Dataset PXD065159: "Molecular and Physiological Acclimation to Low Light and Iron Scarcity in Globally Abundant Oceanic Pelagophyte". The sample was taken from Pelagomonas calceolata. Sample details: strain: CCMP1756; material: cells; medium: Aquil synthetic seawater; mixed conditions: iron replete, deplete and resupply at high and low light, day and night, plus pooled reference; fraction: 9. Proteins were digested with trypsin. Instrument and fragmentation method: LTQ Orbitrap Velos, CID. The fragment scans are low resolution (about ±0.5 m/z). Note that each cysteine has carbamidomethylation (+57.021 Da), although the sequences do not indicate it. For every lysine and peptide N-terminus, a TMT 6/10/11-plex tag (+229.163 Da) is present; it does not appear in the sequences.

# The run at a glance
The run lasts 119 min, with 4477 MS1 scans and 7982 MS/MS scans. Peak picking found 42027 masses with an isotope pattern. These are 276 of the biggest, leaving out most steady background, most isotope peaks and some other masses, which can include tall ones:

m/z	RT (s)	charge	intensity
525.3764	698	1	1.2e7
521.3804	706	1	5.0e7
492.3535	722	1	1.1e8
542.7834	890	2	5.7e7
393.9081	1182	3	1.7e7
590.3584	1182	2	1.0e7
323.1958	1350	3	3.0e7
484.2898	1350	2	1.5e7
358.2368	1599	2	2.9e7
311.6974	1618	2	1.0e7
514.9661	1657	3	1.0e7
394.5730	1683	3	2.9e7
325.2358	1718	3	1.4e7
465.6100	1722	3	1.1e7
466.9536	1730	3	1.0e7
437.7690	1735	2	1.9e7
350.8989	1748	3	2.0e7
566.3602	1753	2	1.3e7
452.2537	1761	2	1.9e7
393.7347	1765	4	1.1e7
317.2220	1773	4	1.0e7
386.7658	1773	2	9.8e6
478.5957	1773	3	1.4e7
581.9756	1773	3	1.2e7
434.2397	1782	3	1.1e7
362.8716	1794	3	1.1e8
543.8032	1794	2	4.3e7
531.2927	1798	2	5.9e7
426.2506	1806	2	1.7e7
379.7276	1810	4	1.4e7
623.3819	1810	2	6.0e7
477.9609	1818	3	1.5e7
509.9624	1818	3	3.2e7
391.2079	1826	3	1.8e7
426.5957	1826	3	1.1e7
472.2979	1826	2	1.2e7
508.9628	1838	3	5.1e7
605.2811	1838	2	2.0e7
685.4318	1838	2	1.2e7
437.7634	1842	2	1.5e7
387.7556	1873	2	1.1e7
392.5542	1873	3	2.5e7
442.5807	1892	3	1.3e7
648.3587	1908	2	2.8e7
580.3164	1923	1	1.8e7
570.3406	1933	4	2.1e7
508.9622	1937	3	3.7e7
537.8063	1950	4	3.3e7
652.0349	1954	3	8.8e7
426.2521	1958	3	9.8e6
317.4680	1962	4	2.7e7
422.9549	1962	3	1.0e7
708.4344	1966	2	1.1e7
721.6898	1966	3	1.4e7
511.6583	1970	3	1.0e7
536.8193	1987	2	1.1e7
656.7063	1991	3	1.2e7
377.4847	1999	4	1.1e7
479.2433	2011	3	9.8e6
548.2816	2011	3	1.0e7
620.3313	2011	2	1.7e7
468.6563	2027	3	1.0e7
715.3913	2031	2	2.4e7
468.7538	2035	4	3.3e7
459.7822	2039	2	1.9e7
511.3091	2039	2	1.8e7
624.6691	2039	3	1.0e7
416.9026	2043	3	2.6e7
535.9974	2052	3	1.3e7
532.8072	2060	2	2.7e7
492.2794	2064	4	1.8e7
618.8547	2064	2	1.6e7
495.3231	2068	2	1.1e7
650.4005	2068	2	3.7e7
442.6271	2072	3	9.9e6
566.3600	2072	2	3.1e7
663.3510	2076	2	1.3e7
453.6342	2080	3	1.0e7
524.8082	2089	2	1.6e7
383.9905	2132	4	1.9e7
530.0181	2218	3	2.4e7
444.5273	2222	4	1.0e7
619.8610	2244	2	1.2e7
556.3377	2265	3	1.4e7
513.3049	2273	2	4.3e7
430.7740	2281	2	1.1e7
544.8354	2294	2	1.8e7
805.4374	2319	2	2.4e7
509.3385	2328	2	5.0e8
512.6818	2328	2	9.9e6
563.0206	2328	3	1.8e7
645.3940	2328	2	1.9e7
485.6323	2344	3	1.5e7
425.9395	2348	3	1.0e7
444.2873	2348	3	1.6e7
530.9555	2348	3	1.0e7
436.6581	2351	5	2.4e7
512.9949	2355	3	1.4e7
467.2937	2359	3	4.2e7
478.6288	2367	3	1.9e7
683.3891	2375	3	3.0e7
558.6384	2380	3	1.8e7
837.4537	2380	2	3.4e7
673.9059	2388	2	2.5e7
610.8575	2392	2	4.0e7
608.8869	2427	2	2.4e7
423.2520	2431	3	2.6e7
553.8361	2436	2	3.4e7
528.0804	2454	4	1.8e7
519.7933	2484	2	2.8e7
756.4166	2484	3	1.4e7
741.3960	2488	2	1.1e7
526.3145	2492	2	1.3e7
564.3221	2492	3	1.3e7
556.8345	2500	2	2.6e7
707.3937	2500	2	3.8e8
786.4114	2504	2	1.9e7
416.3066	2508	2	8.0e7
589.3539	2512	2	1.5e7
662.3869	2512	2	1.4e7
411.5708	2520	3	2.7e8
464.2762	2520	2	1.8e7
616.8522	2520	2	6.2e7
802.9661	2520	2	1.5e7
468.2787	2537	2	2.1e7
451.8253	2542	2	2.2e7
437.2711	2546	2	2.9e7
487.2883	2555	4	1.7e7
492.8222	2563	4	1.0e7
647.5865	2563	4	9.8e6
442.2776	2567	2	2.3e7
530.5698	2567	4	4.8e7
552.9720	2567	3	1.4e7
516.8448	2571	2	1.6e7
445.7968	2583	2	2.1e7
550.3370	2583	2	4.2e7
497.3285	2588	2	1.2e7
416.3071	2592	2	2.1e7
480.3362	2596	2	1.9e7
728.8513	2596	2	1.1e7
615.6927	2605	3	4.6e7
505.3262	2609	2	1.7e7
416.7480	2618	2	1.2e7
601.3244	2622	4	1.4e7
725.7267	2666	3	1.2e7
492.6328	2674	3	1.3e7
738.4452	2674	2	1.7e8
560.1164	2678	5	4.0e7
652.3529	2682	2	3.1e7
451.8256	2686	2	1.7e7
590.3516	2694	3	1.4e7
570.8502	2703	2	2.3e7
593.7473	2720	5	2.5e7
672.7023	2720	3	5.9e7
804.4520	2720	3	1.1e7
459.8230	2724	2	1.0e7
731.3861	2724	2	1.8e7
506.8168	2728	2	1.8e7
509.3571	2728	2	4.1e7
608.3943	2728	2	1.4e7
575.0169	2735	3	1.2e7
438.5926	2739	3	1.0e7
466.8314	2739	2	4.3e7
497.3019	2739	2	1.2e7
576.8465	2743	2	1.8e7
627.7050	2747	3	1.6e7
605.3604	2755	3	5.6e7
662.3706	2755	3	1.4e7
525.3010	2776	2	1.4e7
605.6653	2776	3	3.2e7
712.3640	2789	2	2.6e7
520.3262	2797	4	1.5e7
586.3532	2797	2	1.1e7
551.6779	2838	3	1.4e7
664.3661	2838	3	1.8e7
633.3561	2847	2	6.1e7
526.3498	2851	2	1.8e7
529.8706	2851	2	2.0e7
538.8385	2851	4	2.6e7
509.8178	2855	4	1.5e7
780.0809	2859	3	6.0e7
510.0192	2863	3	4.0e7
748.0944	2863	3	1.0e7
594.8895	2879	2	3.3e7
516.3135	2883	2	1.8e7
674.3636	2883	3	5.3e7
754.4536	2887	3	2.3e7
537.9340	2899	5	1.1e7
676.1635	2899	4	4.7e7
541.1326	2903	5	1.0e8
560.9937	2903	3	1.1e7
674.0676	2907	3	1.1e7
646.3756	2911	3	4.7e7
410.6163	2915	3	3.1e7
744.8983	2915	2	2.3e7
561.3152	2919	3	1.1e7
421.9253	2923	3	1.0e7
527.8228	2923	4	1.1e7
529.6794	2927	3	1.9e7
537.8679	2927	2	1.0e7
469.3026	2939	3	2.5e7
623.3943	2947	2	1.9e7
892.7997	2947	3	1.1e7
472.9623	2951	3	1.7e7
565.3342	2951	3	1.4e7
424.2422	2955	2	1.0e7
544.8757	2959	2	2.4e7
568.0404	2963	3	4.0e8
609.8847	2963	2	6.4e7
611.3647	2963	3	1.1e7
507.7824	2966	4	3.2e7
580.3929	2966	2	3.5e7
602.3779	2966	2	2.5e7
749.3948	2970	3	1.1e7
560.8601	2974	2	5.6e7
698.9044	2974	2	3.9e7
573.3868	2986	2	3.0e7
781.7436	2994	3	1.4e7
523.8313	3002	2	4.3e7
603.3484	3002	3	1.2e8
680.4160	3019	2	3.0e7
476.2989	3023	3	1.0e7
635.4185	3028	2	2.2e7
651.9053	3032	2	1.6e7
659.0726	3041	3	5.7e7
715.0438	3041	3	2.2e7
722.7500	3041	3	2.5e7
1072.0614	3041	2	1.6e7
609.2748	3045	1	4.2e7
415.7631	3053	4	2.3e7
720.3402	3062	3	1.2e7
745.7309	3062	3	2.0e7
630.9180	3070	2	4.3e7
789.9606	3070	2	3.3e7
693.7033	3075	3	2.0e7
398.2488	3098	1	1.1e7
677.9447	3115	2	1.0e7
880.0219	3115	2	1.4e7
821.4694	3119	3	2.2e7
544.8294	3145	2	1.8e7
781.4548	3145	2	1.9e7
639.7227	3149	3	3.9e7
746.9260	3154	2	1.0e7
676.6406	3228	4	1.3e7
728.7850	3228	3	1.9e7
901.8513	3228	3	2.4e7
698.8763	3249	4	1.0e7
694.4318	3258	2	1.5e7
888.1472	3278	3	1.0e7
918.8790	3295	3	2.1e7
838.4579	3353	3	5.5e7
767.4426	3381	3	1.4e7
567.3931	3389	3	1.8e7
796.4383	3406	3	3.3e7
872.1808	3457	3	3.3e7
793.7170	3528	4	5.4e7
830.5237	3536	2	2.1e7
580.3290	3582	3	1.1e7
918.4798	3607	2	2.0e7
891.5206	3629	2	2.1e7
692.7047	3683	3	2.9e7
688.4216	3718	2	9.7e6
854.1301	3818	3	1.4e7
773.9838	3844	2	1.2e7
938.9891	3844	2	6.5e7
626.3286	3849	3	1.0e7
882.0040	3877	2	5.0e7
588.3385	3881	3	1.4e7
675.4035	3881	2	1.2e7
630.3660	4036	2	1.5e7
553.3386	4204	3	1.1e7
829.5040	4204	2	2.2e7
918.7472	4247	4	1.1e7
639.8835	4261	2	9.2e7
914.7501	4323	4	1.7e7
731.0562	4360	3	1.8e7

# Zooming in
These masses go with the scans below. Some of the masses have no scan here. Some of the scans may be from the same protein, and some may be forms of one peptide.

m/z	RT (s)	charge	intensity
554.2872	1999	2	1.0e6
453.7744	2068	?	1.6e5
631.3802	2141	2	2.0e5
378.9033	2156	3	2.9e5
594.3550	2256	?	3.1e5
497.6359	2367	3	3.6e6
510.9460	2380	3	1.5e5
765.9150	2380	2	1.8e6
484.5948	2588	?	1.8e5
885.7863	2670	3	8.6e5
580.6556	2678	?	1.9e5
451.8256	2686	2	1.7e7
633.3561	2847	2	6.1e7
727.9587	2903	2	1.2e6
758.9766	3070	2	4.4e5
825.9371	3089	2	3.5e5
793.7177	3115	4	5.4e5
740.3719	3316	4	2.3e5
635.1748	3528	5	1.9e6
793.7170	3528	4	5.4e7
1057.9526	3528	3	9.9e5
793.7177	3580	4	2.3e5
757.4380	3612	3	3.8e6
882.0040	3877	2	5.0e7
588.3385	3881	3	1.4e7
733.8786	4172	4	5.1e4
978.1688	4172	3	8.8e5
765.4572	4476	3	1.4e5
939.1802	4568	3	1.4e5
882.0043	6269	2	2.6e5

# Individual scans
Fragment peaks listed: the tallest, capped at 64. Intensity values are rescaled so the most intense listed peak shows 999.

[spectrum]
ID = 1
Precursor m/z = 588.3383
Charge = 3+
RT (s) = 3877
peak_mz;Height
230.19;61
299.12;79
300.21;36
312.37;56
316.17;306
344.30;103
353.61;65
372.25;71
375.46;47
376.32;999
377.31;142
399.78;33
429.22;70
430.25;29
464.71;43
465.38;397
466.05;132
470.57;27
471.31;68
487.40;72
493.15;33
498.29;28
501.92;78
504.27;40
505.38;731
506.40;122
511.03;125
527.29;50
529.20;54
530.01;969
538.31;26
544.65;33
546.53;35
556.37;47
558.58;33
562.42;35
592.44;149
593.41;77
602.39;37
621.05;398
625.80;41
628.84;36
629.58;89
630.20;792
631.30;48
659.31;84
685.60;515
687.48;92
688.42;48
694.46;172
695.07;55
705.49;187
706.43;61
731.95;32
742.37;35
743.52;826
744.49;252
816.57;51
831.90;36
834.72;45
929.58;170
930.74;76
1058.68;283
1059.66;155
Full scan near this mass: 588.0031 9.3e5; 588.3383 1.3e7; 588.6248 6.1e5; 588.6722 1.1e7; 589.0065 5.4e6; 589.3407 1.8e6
Fragment annotation:
- 376.32: y1
- 530.01: b7 2+
- 743.52: b5
- 630.20: b9 2+
- 505.38: y2
- 685.60: b10-H2O 2+
- 621.05: b9-H2O 2+
- 465.38: b6 2+
- 1058.68: b7
- 744.49: b5 isotope
- 705.49: y4
- 929.58: b6
- 1059.66: b7 isotope
- 592.44: y3
- 377.31: y1 isotope
- 511.03: y6 2+
- 506.40: y2 isotope
- 687.48: y4-H2O
- 593.41: y3 isotope
- 930.74: b6 isotope
- 487.40: y2-H2O
- 372.25: b5 2+
- 706.43: y4 isotope
- 602.39: a4
Proposed peptides:
1. EGTLIWELSEK, probability 0.99

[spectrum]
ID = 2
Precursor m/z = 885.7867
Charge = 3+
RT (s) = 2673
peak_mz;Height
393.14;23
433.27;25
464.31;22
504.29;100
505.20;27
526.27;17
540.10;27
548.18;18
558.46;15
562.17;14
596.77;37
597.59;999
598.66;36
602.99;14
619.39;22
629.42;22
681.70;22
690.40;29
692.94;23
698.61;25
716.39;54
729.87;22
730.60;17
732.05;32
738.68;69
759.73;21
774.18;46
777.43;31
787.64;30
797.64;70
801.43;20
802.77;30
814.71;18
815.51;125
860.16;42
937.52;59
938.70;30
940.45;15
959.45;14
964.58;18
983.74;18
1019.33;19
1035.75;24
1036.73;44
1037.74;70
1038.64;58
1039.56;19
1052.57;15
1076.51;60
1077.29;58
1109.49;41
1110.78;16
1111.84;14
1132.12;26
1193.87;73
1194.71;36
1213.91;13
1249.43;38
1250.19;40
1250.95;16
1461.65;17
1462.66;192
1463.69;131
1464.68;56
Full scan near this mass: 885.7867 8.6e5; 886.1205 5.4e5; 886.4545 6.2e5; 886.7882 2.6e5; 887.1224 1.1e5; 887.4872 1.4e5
Fragment annotation:
- 597.59: b6 2+
- 1462.66: y13
- 1463.69: y13 isotope
- 504.29: y3
- 1076.51: b16 2+
- 937.52: y7
- 860.16: b12 2+
- 1109.49: y9
- 777.43: y6
- 938.70: y7 isotope
- 690.40: y5
- 505.20: y3 isotope
- 433.27: y2
- 393.14: b1
- 619.39: y4
- 464.31: b2
Proposed peptides:
1. YAWKADPANAGDCSADAGK, probability 0.99

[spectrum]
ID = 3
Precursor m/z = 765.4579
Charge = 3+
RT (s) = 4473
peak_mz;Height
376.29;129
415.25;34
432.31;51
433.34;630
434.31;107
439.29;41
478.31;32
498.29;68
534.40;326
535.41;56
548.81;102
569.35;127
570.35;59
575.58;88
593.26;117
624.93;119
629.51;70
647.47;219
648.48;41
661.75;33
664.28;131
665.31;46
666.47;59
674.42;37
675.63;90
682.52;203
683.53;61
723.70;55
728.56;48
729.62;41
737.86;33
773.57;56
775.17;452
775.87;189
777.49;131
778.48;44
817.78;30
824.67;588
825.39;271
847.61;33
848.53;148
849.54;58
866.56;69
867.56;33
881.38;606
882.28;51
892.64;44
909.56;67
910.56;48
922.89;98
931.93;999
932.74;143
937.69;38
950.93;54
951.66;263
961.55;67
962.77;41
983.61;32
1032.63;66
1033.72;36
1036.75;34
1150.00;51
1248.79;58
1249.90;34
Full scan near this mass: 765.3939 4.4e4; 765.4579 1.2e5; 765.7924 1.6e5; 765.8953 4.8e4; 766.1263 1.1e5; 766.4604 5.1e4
Fragment annotation:
- 931.93: b16 2+
- 433.34: y2
- 881.38: b15 2+
- 824.67: b14 2+
- 775.17: b13 2+
- 534.40: y3
- 647.47: y4
- 775.87: y13 2+
- 376.29: y1
- 624.93: b10 2+
- 434.31: y2 isotope
- 922.89: b16-H2O 2+
- 675.63: b11 2+
- 575.58: b9 2+
- 629.51: y4-H2O
- 961.55: b7-H2O
- 1248.79: b10
- 535.41: y3 isotope
- 728.56: y5-H2O
- 892.64: b6
- 648.48: y4 isotope
- 674.42: b4
- 1036.75: b8
- 1249.90: b10 isotope
Proposed peptides:
1. LAM(+15.99)LAFSGIVTQAVLTGK, probability 0.99

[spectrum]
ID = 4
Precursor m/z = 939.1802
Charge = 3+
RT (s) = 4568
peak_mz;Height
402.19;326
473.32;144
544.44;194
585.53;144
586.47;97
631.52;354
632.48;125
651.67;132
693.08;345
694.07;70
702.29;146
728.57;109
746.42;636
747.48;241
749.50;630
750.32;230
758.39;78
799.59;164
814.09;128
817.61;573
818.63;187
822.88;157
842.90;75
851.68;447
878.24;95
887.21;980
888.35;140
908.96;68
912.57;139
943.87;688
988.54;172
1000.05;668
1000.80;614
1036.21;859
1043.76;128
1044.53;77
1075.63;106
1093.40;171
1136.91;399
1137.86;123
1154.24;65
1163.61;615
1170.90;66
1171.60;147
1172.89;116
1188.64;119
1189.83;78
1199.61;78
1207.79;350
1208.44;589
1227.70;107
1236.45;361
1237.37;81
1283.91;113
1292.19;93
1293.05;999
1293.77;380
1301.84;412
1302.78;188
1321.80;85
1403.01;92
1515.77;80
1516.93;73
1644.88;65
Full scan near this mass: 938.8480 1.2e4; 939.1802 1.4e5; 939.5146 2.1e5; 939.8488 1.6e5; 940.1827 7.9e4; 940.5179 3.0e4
Fragment annotation:
- 1293.05: b25 2+
- 887.21: b16 2+
- 943.87: b17 2+
- 1000.05: b18 2+
- 746.42: y8
- 817.61: y9
- 851.68: b15 2+
- 1301.84: b11
- 1136.91: b21 2+
- 1236.45: b24 2+
- 631.52: y7
- 1207.79: b23 2+
- 402.19: y4
- 747.48: y8 isotope
- 544.44: y6
- 1302.78: b11 isotope
- 818.63: y9 isotope
- 988.54: b8
- 1093.40: b20 2+
- 799.59: y9-H2O
- 822.88: b14 2+
- 1171.60: y13
- 702.29: b12 2+
- 473.32: y5
- 912.57: y10-H2O
- 814.09: b14-H2O 2+
- 1043.76: y11
- 632.48: y7 isotope
- 1188.64: b10
- 728.57: y8-H2O
- 1075.63: b9
- 878.24: b16-H2O 2+
- 1403.01: b12
- 1515.77: b13
- 1189.83: b10 isotope
- 1516.93: b13 isotope
- 1170.90: b10-H2O
- 1644.88: b14
Proposed peptides:
1. GITSVDDASLLTLEGALLADSAAGLGR, probability 0.99

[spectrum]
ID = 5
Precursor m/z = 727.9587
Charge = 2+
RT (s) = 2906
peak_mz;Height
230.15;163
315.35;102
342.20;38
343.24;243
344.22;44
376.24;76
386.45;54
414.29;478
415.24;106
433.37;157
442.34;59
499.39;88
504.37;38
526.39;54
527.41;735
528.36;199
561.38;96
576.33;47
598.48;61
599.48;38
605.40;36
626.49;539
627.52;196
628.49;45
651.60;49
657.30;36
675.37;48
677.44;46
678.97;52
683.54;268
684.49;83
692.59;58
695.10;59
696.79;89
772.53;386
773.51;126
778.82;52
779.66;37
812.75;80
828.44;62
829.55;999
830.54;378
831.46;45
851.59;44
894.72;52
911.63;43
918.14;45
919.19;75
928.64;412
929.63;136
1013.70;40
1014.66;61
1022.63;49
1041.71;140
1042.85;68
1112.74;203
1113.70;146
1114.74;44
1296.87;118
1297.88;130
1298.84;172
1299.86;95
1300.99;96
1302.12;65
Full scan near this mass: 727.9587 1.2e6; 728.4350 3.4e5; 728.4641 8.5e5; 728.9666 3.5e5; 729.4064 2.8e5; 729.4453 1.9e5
Fragment annotation:
- 829.55: y7
- 527.41: b3
- 626.49: b4
- 414.29: b2
- 928.64: y8
- 772.53: y6
- 830.54: y7 isotope
- 683.54: b5
- 343.24: b1
- 1112.74: y10
- 528.36: b3 isotope
- 627.52: b4 isotope
- 433.37: y2
- 1113.70: y10 isotope
- 1041.71: y9
- 929.63: y8 isotope
- 773.51: y6 isotope
- 415.24: b2 isotope
- 315.35: a1
- 561.38: y4
- 499.39: a3
- 684.49: b5 isotope
- 376.24: y1
- 1042.85: y9 isotope
- 598.48: a4
- 386.45: a2
- 894.72: b7
- 1022.63: b9
- 675.37: y5
- 911.63: y8-NH3
- 504.37: y3
Proposed peptides:
1. IALVGPNGAGK, probability 0.99

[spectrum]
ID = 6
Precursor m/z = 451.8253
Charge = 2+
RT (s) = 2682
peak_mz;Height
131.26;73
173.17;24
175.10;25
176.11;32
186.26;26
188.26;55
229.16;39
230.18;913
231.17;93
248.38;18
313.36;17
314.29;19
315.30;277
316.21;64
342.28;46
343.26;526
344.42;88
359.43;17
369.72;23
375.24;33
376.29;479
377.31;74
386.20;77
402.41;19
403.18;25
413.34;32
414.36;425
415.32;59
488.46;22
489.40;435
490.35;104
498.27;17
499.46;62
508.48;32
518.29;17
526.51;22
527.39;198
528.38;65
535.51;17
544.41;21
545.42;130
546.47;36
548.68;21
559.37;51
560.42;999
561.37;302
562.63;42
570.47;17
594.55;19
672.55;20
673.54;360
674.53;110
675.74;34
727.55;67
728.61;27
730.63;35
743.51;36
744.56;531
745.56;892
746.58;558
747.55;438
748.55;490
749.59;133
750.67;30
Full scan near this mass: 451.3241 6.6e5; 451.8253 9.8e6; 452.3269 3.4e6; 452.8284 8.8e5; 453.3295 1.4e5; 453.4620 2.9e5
Fragment annotation: nothing assigned
Proposed peptides: no peptide assigned

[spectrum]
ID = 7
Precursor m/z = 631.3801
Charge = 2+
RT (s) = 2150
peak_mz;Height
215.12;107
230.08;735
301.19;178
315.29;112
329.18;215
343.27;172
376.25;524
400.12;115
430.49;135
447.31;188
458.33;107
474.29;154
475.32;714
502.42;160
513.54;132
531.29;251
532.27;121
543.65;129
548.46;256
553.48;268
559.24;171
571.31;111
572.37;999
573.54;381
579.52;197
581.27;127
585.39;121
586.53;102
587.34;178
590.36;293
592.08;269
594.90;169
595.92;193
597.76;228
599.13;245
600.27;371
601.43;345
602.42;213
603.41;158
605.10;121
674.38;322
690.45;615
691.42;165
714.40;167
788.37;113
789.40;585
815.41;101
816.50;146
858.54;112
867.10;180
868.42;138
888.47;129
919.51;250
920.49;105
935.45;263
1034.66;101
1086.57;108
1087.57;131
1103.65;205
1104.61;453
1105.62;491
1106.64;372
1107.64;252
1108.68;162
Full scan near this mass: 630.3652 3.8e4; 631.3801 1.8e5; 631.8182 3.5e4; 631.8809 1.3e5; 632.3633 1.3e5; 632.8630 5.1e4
Fragment annotation:
- 572.37: b4
- 690.45: y5
- 376.25: y1
- 573.54: b4 isotope
- 548.46: y3
- 919.51: y8
- 447.31: y2
- 343.27: b1
- 714.40: b6
- 691.42: y5 isotope
- 868.42: b8-H2O
- 315.29: a1
- 858.54: a8
- 920.49: y8 isotope
- 815.41: b7
Proposed peptides:
1. LGGDAATAK, probability 0.85
2. none of these, probability 0.15

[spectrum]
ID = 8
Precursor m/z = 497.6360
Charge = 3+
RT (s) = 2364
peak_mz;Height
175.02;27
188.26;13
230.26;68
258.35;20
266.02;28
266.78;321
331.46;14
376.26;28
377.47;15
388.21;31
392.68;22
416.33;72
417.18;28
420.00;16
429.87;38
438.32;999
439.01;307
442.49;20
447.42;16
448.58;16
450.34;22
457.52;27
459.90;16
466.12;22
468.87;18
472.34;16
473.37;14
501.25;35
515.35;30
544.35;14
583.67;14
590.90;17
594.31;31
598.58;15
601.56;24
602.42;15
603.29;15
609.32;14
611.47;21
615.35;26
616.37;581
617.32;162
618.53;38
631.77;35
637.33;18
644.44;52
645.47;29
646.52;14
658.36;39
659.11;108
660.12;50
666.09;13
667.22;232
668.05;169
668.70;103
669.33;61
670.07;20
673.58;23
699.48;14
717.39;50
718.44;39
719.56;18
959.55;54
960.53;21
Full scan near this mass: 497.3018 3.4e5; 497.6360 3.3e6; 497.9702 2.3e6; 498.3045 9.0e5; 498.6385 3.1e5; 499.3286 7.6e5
Fragment annotation:
- 438.32: y5 2+
- 616.37: b4
- 266.78: y2 2+
- 617.32: b4 isotope
- 659.11: b8 2+
- 959.55: b7
- 644.44: y3-NH3
- 717.39: b5
- 501.25: b3
- 388.21: b2
- 515.35: y2-NH3
- 645.47: y3-NH3 isotope
- 175.02: y1
- 960.53: b7 isotope
Proposed peptides:
1. GTLDTLEKR, probability 0.99

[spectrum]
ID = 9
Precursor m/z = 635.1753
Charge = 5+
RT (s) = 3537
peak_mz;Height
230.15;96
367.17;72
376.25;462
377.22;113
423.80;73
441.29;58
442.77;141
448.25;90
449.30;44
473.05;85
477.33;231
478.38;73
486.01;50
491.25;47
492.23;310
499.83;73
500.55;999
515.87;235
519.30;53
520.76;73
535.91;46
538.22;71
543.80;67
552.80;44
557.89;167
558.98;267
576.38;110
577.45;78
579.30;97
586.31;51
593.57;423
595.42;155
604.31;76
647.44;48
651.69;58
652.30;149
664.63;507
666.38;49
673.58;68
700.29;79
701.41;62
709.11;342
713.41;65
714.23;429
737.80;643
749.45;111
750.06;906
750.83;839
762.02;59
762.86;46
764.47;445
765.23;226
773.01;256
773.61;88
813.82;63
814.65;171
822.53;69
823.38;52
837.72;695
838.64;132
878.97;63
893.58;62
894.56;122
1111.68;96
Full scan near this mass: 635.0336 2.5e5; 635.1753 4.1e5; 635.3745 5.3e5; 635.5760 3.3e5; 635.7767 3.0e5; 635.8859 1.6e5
Fragment annotation:
- 500.55: b5 2+
- 750.06: y9 2+
- 837.72: b12 2+
- 737.80: b10 2+
- 376.25: y1
- 593.57: b7 2+
- 709.11: b9 2+
- 773.01: b11 2+
- 814.65: y10 2+
- 595.42: y6 2+
- 652.30: y7 2+
- 377.22: y1 isotope
- 423.80: y3 2+
- 673.58: b8 2+
- 535.91: b6 2+
Proposed peptides:
1. DKIIAADCAGAEPVIDDIIKK, probability 0.99

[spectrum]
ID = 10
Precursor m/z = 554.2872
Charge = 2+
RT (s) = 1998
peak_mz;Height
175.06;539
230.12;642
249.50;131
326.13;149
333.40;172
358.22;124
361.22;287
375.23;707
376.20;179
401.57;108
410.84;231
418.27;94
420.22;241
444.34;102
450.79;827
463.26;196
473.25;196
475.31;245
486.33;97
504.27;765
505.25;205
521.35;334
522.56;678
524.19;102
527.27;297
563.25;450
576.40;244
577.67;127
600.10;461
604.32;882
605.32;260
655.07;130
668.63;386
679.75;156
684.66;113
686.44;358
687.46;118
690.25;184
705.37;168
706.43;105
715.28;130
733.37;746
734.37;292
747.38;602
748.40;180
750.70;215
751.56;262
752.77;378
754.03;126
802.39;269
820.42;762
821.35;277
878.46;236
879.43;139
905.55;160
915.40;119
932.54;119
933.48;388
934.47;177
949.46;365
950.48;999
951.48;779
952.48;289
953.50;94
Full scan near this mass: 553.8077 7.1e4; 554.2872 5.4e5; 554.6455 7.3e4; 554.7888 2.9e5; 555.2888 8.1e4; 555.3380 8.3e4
Fragment annotation:
- 604.32: b4
- 504.27: y4
- 820.42: b6
- 733.37: b5
- 375.23: y3
- 747.38: y7
- 175.06: y1
- 933.48: b7
- 734.37: b5 isotope
- 361.22: b1
- 821.35: b6 isotope
- 802.39: b6-H2O
- 605.32: b4 isotope
- 475.31: b3
- 505.25: y4 isotope
- 690.25: y6
- 748.40: y7 isotope
- 376.20: y3 isotope
- 934.47: b7 isotope
- 705.37: a5
- 715.28: b5-H2O
- 358.22: y3-NH3
- 915.40: b7-H2O
- 486.33: y4-H2O
- 418.27: b2
Proposed peptides:
1. MGGEESIR, probability 0.99

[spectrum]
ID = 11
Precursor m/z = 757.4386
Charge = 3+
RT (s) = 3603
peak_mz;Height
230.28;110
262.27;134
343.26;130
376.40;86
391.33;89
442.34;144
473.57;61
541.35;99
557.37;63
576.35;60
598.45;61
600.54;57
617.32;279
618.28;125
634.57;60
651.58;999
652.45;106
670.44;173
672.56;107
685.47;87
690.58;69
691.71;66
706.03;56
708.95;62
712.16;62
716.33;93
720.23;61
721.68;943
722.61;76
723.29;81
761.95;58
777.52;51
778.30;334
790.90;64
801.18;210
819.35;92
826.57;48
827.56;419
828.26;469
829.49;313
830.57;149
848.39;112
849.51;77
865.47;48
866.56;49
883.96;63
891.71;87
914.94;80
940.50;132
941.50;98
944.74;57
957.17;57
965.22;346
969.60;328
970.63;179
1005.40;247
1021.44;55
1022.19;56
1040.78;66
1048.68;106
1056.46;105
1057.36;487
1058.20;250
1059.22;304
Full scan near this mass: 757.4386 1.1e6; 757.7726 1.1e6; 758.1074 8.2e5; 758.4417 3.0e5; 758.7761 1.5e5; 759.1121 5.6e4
Fragment annotation:
- 651.58: y9 2+
- 721.68: b9 2+
- 827.56: b11 2+
- 778.30: b10 2+
- 969.60: b7
- 829.49: y7
- 617.32: y5
- 1005.40: b14 2+
- 801.18: y12 2+
- 970.63: b7 isotope
- 670.44: b4
- 830.57: y7 isotope
- 442.34: b2
- 262.27: y2
- 940.50: b13 2+
- 343.26: b1
- 618.28: y5 isotope
- 1048.68: b15 2+
- 541.35: b3
- 716.33: y6
- 391.33: y3
- 914.94: y14 2+
- 708.95: y10 2+
- 865.47: y13 2+
- 826.57: a6
Proposed peptides:
1. LVVEALDKDIVPEESR, probability 0.99

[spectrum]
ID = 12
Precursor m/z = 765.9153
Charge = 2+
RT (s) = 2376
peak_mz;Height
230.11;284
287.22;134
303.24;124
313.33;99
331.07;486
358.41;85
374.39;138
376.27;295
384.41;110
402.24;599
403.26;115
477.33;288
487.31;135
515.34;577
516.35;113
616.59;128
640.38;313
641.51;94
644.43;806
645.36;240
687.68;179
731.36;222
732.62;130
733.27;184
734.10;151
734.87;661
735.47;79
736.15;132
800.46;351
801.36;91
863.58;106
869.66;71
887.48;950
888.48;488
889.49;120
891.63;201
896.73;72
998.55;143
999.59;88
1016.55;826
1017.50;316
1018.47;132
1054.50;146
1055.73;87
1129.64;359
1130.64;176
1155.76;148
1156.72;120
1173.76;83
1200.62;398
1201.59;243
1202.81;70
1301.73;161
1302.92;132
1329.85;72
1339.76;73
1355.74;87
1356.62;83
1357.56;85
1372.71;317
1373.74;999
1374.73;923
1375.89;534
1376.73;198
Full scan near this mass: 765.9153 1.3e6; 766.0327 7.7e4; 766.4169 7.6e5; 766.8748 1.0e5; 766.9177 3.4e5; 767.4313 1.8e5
Fragment annotation:
- 887.48: y5
- 1016.55: y6
- 644.43: b4
- 402.24: b2
- 515.34: b3
- 888.48: y5 isotope
- 1200.62: y8
- 1129.64: y7
- 800.46: y4
- 1017.50: y6 isotope
- 640.38: y3
- 376.27: y1
- 477.33: y2
- 1201.59: y8 isotope
- 645.36: b4 isotope
- 731.36: b5
- 1130.64: y7 isotope
- 1054.50: b7
- 374.39: a2
- 487.31: a3
- 303.24: a1
- 403.26: b2 isotope
- 516.35: b3 isotope
- 641.51: y3 isotope
- 801.36: y4 isotope
Proposed peptides:
1. TAIESCYTK, probability 0.99

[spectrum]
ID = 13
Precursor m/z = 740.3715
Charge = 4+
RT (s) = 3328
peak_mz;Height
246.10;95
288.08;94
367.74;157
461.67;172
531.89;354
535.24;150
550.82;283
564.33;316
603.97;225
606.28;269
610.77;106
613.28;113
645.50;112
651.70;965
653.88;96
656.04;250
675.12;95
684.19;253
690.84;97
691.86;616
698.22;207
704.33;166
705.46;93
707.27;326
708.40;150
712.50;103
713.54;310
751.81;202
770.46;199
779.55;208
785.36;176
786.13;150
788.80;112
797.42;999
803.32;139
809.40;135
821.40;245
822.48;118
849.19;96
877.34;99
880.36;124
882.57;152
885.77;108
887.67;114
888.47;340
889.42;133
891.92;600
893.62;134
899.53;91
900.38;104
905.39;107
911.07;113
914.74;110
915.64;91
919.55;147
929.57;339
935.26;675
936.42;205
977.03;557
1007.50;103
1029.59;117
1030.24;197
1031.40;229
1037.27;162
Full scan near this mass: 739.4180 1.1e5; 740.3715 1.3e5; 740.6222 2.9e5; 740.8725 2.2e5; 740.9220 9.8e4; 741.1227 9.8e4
Fragment annotation:
- 797.42: b13 2+
- 651.70: b16 3+
- 531.89: b13 3+
- 707.27: y7
- 564.33: b14 3+
- 713.54: b17 3+
- 550.82: b8 2+
- 606.28: y6
- 684.19: y12 2+
- 656.04: b10 2+
- 821.40: y8
- 535.24: y5
- 708.40: y7 isotope
- 822.48: y8 isotope
- 1007.50: y9
- 246.10: y2
Proposed peptides:
1. RADGSLRDPLPANPFDWNTASSDAR, probability 0.99

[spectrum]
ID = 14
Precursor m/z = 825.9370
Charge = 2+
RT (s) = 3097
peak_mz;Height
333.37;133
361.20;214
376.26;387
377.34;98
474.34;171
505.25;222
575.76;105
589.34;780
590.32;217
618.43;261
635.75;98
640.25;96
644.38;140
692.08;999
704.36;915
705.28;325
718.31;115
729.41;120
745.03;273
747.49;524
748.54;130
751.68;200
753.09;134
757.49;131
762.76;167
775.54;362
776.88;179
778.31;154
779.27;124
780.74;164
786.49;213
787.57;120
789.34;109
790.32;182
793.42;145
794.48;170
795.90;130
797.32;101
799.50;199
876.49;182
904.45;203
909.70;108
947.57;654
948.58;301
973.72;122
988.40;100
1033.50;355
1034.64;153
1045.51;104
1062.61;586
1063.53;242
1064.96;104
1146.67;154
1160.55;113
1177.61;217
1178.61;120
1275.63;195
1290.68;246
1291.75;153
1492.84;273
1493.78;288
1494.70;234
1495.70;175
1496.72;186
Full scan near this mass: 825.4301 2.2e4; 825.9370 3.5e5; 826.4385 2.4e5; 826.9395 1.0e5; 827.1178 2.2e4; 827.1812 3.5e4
Fragment annotation:
- 704.36: b4
- 589.34: b3
- 947.57: y6
- 1062.61: y7
- 747.49: y4
- 376.26: y1
- 775.54: b5
- 1033.50: b7
- 705.28: b4 isotope
- 948.58: y6 isotope
- 618.43: y3
- 1290.68: y9
- 1063.53: y7 isotope
- 505.25: y2
- 1177.61: y8
- 590.32: b3 isotope
- 361.20: b1
- 904.45: b6
- 1275.63: b9
- 876.49: y5
- 474.34: b2
- 1146.67: b8
- 1034.64: b7 isotope
- 1291.75: y9 isotope
- 333.37: a1
- 757.49: b5-H2O
- 748.54: y4 isotope
- 1178.61: y8 isotope
- 729.41: y4-H2O
- 1160.55: y8-NH3
- 1045.51: y7-NH3
- 377.34: y1 isotope
Proposed peptides:
1. MLDDAEEIEK, probability 0.99

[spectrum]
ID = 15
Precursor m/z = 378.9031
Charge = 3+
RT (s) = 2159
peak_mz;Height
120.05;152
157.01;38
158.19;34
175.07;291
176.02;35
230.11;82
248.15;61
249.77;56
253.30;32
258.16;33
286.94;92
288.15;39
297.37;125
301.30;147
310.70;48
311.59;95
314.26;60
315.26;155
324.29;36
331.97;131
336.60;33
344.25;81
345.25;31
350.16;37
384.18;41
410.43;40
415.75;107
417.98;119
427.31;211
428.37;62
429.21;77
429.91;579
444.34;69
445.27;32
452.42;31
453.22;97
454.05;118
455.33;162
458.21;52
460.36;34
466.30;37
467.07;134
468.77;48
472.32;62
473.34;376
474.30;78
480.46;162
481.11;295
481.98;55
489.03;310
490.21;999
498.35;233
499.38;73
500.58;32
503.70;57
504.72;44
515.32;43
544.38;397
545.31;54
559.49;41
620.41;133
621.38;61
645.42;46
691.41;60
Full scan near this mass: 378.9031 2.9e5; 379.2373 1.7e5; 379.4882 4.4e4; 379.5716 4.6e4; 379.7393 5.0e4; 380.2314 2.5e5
Fragment annotation:
- 473.34: b3
- 481.11: b7 2+
- 175.07: y1
- 498.35: y4-NH3
- 427.31: y3-NH3
- 455.33: b3-H2O
- 120.05: immonium F
- 301.30: b1
- 620.41: b4
- 331.97: y5 2+
- 417.98: y7 2+
- 344.25: a2
- 474.30: b3 isotope
- 499.38: y4-NH3 isotope
- 444.34: y3
- 428.37: y3-NH3 isotope
- 621.38: b4 isotope
- 691.41: b5
- 515.32: y4
Proposed peptides:
1. AATFALRR, probability 0.75
2. none of these, probability 0.25

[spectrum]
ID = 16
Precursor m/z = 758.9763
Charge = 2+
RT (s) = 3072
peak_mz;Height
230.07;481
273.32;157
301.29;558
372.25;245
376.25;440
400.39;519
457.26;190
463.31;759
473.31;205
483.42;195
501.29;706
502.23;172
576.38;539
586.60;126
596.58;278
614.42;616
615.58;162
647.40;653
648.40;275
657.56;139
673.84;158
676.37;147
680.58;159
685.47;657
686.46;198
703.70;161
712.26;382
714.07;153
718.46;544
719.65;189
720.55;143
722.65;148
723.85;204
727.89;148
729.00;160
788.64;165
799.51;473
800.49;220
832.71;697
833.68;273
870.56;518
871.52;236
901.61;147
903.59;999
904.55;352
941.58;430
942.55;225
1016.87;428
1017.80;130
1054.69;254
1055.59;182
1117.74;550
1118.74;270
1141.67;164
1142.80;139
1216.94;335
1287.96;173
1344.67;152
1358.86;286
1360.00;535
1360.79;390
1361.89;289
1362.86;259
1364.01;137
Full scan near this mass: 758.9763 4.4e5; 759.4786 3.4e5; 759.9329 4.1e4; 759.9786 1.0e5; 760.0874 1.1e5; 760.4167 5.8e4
Fragment annotation:
- 903.59: y7
- 463.31: y2
- 501.29: b3
- 832.71: y6
- 685.47: b5
- 647.40: y4
- 614.42: b4
- 301.29: b1
- 1117.74: y9
- 718.46: y5
- 576.38: y3
- 400.39: b2
- 870.56: b7
- 799.51: b6
- 376.25: y1
- 941.58: b8
- 904.55: y7 isotope
- 1216.94: y10
- 648.40: y4 isotope
- 833.68: y6 isotope
- 1118.74: y9 isotope
- 1054.69: b9
- 372.25: a2
- 871.52: b7 isotope
- 942.55: b8 isotope
- 800.49: b6 isotope
- 473.31: a3
- 686.46: b5 isotope
- 483.42: b3-H2O
- 719.65: y5 isotope
- 1055.59: b9 isotope
- 502.23: b3 isotope
- 1141.67: b10
- 615.58: b4 isotope
- 273.32: a1
- 1142.80: b10 isotope
Proposed peptides:
1. AVTLANAALSK, probability 0.99

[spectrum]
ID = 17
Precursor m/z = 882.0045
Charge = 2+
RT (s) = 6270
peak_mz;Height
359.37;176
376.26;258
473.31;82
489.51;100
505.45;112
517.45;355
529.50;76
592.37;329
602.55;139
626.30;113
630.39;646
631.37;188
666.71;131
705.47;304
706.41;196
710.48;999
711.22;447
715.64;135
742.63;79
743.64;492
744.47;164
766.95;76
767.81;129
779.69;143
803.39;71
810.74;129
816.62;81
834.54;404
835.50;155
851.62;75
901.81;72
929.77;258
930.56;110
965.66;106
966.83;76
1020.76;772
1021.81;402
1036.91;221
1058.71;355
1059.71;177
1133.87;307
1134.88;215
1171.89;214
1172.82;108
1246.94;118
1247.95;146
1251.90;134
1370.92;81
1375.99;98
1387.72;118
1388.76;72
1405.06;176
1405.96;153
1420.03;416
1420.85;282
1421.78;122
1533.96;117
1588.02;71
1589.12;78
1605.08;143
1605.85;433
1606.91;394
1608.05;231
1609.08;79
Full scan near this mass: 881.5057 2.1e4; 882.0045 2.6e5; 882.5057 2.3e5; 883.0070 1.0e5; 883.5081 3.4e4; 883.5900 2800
The same neutral mass as scan 1, in a different charge state, but 40 min later. Recurring here: scan 1's b5, b6, b7, y1, y2, y3 and y4.
Fragment annotation:
- 1020.76: y6
- 630.39: b4
- 743.64: b5
- 834.54: y5
- 1021.81: y6 isotope
- 517.45: b3
- 1058.71: b7
- 592.37: y3
- 1133.87: y7
- 705.47: y4
- 929.77: b6
- 376.26: y1
- 1134.88: y7 isotope
- 1171.89: b8
- 631.37: b4 isotope
- 1059.71: b7 isotope
- 1405.06: y10
- 359.37: b1
- 744.47: b5 isotope
- 835.50: y5 isotope
- 1405.96: y10 isotope
- 602.55: a4
- 715.64: a5
- 1387.72: b10
- 1246.94: y8
- 505.45: y2
- 1172.82: b8 isotope
- 489.51: a3
- 816.62: y5-H2O
- 901.81: a6
- 1388.76: b10 isotope
Proposed peptides:
1. EGTLIWELSEK, probability 0.99

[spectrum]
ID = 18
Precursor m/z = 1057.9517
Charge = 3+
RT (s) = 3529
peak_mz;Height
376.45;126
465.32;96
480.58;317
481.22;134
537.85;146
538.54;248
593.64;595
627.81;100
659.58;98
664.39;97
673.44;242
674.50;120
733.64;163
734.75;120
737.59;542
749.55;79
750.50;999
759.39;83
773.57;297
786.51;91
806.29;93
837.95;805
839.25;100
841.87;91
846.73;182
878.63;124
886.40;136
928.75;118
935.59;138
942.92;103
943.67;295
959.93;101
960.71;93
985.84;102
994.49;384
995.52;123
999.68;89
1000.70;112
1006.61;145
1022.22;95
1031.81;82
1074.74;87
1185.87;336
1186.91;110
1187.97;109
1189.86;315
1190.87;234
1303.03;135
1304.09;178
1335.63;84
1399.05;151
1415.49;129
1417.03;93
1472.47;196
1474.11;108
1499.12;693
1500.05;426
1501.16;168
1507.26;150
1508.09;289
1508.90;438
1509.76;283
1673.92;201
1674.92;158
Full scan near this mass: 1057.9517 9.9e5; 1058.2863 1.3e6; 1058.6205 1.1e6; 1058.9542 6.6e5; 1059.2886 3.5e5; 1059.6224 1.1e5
The same neutral mass as scan 9, at another charge and at about the same time. Recurring here: that scan's b7 2+, b8 2+, b10 2+, b12 2+ and y1.
Fragment annotation:
- 837.95: b12 2+
- 1499.12: y9
- 593.64: b7 2+
- 737.59: b10 2+
- 1500.05: y9 isotope
- 994.49: y14 2+
- 1185.87: b7
- 480.58: y4 2+
- 1189.86: y6
- 673.44: b8 2+
- 1190.87: y6 isotope
- 1673.92: b12
- 846.73: y3
- 733.64: y2
- 1674.92: b12 isotope
- 1399.05: b20 2+
- 935.59: b14 2+
- 886.40: b13 2+
- 1303.03: y7
- 376.45: y1
- 878.63: y12 2+
- 928.75: b4
- 1186.91: b7 isotope
- 959.93: y4
- 999.68: b5
- 1074.74: y5
Proposed peptides:
1. DKIIAADCAGAEPVIDDIIKK, probability 0.99

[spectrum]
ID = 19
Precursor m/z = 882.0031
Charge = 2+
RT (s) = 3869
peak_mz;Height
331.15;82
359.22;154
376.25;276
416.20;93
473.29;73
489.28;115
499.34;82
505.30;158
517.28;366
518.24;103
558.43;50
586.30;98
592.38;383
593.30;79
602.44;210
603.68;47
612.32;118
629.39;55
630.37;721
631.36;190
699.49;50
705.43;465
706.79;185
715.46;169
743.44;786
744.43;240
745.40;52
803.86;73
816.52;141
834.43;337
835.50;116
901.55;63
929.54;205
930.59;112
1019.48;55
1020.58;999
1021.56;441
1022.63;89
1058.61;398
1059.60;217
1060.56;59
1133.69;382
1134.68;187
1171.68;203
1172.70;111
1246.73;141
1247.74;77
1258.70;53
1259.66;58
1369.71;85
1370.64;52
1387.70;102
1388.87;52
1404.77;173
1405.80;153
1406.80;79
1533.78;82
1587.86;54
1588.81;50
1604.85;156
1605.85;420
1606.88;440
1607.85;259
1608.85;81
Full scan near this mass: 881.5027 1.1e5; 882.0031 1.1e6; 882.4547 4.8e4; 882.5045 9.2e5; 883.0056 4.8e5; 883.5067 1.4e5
Same neutral mass as scan 1, at another charge and at about the same time. Recurring here: scan 1's b5, b6, b7, y1, y2, y3 and y4.
Fragment annotation:
- 1020.58: y6
- 743.44: b5
- 630.37: b4
- 705.43: y4
- 1021.56: y6 isotope
- 1058.61: b7
- 592.38: y3
- 1133.69: y7
- 517.28: b3
- 834.43: y5
- 376.25: y1
- 744.43: b5 isotope
- 1059.60: b7 isotope
- 602.44: a4
- 929.54: b6
- 1171.68: b8
- 631.36: b4 isotope
- 1134.68: y7 isotope
- 1404.77: y10
- 715.46: a5
- 505.30: y2
- 359.22: b1
- 1405.80: y10 isotope
- 1246.73: y8
- 816.52: y5-H2O
- 612.32: b4-H2O
- 835.50: y5 isotope
- 489.28: a3
- 930.59: b6 isotope
- 1172.70: b8 isotope
- 518.24: b3 isotope
- 1387.70: b10
- 416.20: b2
- 1369.71: b10-H2O
- 331.15: a1
- 499.34: b3-H2O
- 593.30: y3 isotope
- 1247.74: y8 isotope
- 901.55: a6
- 1258.70: b9
- 1370.64: b10-H2O isotope
- 1388.87: b10 isotope
- 558.43: y7-H2O 2+
Proposed peptides:
1. EGTLIWELSEK, probability 0.99

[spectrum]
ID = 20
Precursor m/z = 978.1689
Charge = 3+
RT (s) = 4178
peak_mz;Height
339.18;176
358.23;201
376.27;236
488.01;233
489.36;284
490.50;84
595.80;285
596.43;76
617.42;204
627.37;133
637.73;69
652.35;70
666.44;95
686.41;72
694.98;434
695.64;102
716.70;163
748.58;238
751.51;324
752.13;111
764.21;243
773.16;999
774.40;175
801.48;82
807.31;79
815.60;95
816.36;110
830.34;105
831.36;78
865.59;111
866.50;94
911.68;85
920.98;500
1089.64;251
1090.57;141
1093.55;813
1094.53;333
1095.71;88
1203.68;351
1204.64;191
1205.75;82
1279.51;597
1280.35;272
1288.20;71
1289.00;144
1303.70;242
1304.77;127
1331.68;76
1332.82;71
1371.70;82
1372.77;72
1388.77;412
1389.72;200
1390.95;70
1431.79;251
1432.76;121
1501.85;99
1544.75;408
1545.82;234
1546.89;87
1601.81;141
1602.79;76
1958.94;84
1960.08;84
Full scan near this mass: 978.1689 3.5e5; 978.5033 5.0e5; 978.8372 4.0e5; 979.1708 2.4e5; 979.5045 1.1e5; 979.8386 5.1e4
Fragment annotation:
- 773.16: b12 2+
- 1093.55: b8
- 1279.51: b22 2+
- 920.98: y15 2+
- 694.98: y11 2+
- 1388.77: y11
- 1544.75: b12
- 1203.68: y8
- 1094.53: b8 isotope
- 751.51: y12 2+
- 595.80: b9 2+
- 489.36: y2
- 1089.64: y7
- 1431.79: b11
- 764.21: b12-H2O 2+
- 1303.70: b10
- 748.58: y4
- 376.27: y1
- 1545.82: b12 isotope
- 488.01: y6 2+
- 617.42: y3
- 358.23: b1
- 1389.72: y11 isotope
- 1204.64: y8 isotope
- 716.70: b11 2+
- 1601.81: b13
- 1090.57: y7 isotope
- 627.37: b4
- 1304.77: b10 isotope
- 1432.76: b11 isotope
- 865.59: b15 2+
- 830.34: b14 2+
- 1501.85: y12
- 815.60: y13 2+
- 666.44: y10 2+
- 911.68: y15-H2O 2+
- 1960.08: b17 isotope
- 490.50: y2 isotope
- 1958.94: b17
- 801.48: b13 2+
- 1371.70: y11-NH3
- 1602.79: b13 isotope
- 1331.68: y10
- 1372.77: y11-NH3 isotope
- 1288.20: y22 2+
- 1332.82: y10 isotope
- 652.35: b10 2+
- 637.73: y9 2+
Proposed peptides:
1. QPGDFGFDPLQIGGANDPEMQLK, probability 0.99

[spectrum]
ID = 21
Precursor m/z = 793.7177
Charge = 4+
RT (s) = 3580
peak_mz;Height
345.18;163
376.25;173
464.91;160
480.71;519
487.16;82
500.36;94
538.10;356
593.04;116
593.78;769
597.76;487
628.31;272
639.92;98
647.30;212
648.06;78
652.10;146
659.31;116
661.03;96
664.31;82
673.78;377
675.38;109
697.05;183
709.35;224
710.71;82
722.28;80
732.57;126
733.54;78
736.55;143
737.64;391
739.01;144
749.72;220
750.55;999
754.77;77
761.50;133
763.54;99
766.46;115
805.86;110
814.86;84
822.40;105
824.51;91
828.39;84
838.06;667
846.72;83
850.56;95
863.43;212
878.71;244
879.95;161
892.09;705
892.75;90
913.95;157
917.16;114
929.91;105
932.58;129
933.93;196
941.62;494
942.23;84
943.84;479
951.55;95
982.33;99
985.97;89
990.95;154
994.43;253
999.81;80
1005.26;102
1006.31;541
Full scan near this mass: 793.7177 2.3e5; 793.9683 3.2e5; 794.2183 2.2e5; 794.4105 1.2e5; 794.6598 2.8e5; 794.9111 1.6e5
Same neutral mass as scan 9, in a different charge state. Shared peaks include scan 9's b5 2+, b7 2+, b8 2+, b10 2+, y1 and y7 2+.
Fragment annotation:
- 593.78: b7 2+
- 941.62: y4-H2O
- 737.64: b10 2+
- 673.78: b8 2+
- 538.10: y5 2+
- 878.71: y12 2+
- 376.25: y1
- 345.18: b1
- 464.91: b4 2+
- 652.10: y7 2+
- 500.36: b5 2+
- 846.72: y3
- 999.81: b5
Proposed peptides:
1. DKIIAADCAGAEPVIDDIIKK, probability 0.99

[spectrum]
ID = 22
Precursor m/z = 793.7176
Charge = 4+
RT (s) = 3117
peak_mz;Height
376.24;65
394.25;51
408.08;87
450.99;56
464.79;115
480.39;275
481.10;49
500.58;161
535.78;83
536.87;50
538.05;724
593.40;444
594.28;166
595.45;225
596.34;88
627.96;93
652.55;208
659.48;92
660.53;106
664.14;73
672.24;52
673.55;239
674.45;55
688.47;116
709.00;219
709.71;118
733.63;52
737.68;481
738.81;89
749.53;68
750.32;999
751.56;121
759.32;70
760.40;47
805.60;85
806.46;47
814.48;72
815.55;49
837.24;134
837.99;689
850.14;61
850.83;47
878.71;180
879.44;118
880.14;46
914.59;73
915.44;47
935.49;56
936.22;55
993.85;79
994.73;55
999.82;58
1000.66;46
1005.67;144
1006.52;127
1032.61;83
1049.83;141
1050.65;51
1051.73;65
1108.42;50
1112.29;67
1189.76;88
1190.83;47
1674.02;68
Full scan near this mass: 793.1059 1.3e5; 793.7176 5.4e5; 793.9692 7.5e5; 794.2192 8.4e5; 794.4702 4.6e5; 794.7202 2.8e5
The same precursor as scan 21, but 8 min earlier. Shared peaks include scan 21's b5, b5 2+, b7 2+, b8 2+, b10 2+, y1, y5 2+ and y12 2+.
Fragment annotation:
- 750.32: y9 2+
- 538.05: y5 2+
- 737.68: b10 2+
- 593.40: b7 2+
- 480.39: y4 2+
- 673.55: b8 2+
- 595.45: y6 2+
- 709.00: b9 2+
- 878.71: y12 2+
- 500.58: b5 2+
- 1049.83: b16 2+
- 837.24: b12 2+
- 464.79: b4 2+
- 1189.76: y6
- 408.08: b3 2+
- 805.60: y10-H2O 2+
- 535.78: b6 2+
- 814.48: y10 2+
- 1674.02: b12
- 1051.73: y15 2+
- 376.24: y1
- 850.14: y11 2+
- 999.82: b5
- 935.49: b14 2+
- 733.63: y2
- 1190.83: y6 isotope
- 1000.66: b5 isotope
Proposed peptides:
1. DKIIAADCAGAEPVIDDIIKK, probability 0.99

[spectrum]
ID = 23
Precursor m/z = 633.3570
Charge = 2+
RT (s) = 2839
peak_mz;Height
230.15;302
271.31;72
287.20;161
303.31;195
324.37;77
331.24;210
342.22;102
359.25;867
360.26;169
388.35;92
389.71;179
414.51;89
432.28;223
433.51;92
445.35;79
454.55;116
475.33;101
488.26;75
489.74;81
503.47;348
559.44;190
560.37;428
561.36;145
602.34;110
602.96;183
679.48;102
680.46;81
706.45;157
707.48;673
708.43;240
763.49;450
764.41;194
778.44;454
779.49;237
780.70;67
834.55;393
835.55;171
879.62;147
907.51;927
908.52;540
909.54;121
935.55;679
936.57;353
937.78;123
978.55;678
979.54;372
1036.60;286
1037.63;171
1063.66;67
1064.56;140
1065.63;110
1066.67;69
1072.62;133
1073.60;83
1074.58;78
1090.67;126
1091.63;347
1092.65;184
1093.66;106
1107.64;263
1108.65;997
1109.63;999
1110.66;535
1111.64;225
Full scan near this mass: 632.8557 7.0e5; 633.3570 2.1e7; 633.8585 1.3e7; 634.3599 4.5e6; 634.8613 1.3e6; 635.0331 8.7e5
Fragment annotation:
- 907.51: b7
- 359.25: y3
- 935.55: y9
- 978.55: b8
- 707.48: b5
- 908.52: b7 isotope
- 778.44: b6
- 763.49: y7
- 560.37: b4
- 834.55: y8
- 979.54: b8 isotope
- 936.57: y9 isotope
- 503.47: b3
- 1091.63: b9
- 708.43: b5 isotope
- 779.49: b6 isotope
- 432.28: b2
- 331.24: b1
- 303.31: a1
- 764.41: y7 isotope
- 559.44: y5
- 1092.65: b9 isotope
- 835.55: y8 isotope
- 360.26: y3 isotope
- 706.45: y6
- 561.36: b4 isotope
- 342.22: y3-NH3
- 679.48: a5
- 475.33: a3
- 488.26: y4
- 1063.66: a9
Proposed peptides:
1. TTAGFAEALR, probability 0.99

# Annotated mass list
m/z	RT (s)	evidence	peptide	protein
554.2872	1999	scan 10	MGGEESIR	BspA family leucine-rich repeat surface protein (A0A8J2SI20)
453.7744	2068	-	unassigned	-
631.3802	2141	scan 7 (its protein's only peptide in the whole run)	LGGDAATAK	Calmodulin (A0A8J2SWW7) (rests on one peptide)
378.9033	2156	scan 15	AATFALRR (uncertain)	methionine--tRNA ligase (A0A7S4E9B1), if the peptide is right
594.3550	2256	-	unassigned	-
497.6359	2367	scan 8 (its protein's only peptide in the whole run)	GTLDTLEKR	Uncharacterized protein (A0A7S4E5K0) (rests on one peptide)
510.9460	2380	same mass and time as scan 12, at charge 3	TAIESCYTK	Mannan endo-1,6-alpha-mannosidase (A0A8J2SAQ3)
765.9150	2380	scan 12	TAIESCYTK	Mannan endo-1,6-alpha-mannosidase (A0A8J2SAQ3)
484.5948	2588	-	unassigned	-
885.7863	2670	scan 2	YAWKADPANAGDCSADAGK	Mannan endo-1,6-alpha-mannosidase (A0A8J2SAQ3)
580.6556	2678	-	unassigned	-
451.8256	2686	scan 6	unassigned	-
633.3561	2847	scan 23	TTAGFAEALR	Mannan endo-1,6-alpha-mannosidase (A0A8J2SAQ3)
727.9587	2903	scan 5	IALVGPNGAGK	ABC transporter domain-containing protein (A0A8J2SF73)
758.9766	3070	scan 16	AVTLANAALSK	ABC transporter domain-containing protein (A0A8J2SF73)
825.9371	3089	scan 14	MLDDAEEIEK	methionine--tRNA ligase (A0A7S4E9B1)
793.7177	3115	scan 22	DKIIAADCAGAEPVIDDIIKK	Mannan endo-1,6-alpha-mannosidase (A0A8J2SAQ3)
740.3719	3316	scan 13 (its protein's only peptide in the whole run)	RADGSLRDPLPANPFDWNTASSDAR	TraB family protein (A0A7S4E8D3) (rests on one peptide)
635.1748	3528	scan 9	DKIIAADCAGAEPVIDDIIKK	Mannan endo-1,6-alpha-mannosidase (A0A8J2SAQ3)
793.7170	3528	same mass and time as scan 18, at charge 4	DKIIAADCAGAEPVIDDIIKK	Mannan endo-1,6-alpha-mannosidase (A0A8J2SAQ3)
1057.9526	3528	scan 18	DKIIAADCAGAEPVIDDIIKK	Mannan endo-1,6-alpha-mannosidase (A0A8J2SAQ3)
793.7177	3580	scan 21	DKIIAADCAGAEPVIDDIIKK	Mannan endo-1,6-alpha-mannosidase (A0A8J2SAQ3)
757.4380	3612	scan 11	LVVEALDKDIVPEESR	CS domain-containing protein (A0A8J2SKA5)
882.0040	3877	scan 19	EGTLIWELSEK	Mannan endo-1,6-alpha-mannosidase (A0A8J2SAQ3)
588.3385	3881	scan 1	EGTLIWELSEK	Mannan endo-1,6-alpha-mannosidase (A0A8J2SAQ3)
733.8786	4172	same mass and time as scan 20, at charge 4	QPGDFGFDPLQIGGANDPEMQLK	Uncharacterized protein (A0A7S3ZSN9)
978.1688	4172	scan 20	QPGDFGFDPLQIGGANDPEMQLK	Uncharacterized protein (A0A7S3ZSN9)
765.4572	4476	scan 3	LAM(+15.99)LAFSGIVTQAVLTGK	Uncharacterized protein (A0A7S3ZSN9)
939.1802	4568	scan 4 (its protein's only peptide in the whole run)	GITSVDDASLLTLEGALLADSAAGLGR	ACT domain-containing protein (A0A7S4A1U3) (rests on one peptide)
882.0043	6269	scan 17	EGTLIWELSEK	Mannan endo-1,6-alpha-mannosidase (A0A8J2SAQ3)

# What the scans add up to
- Scans 1, 2, 9, 12, 17, 18, 19, 21, 22 and 23: 5 peptides of Mannan endo-1,6-alpha-mannosidase (PECAL_2P09050, A0A8J2SAQ3). These scans cover residues 54-63, 233-243, 272-292, 304-322 and 381-389 of its 469 residues.
- Scans 3 and 20: 2 peptides of Uncharacterized protein (PCAL00307_LOCUS8116, A0A7S3ZSN9). These scans cover residues 156-178 and 185-202 of its 207 residues.
- Scans 5 and 16: 2 peptides of ABC transporter domain-containing protein (PECAL_2P18100, A0A8J2SF73). These scans cover residues 128-138 and 570-580 of its 815 residues.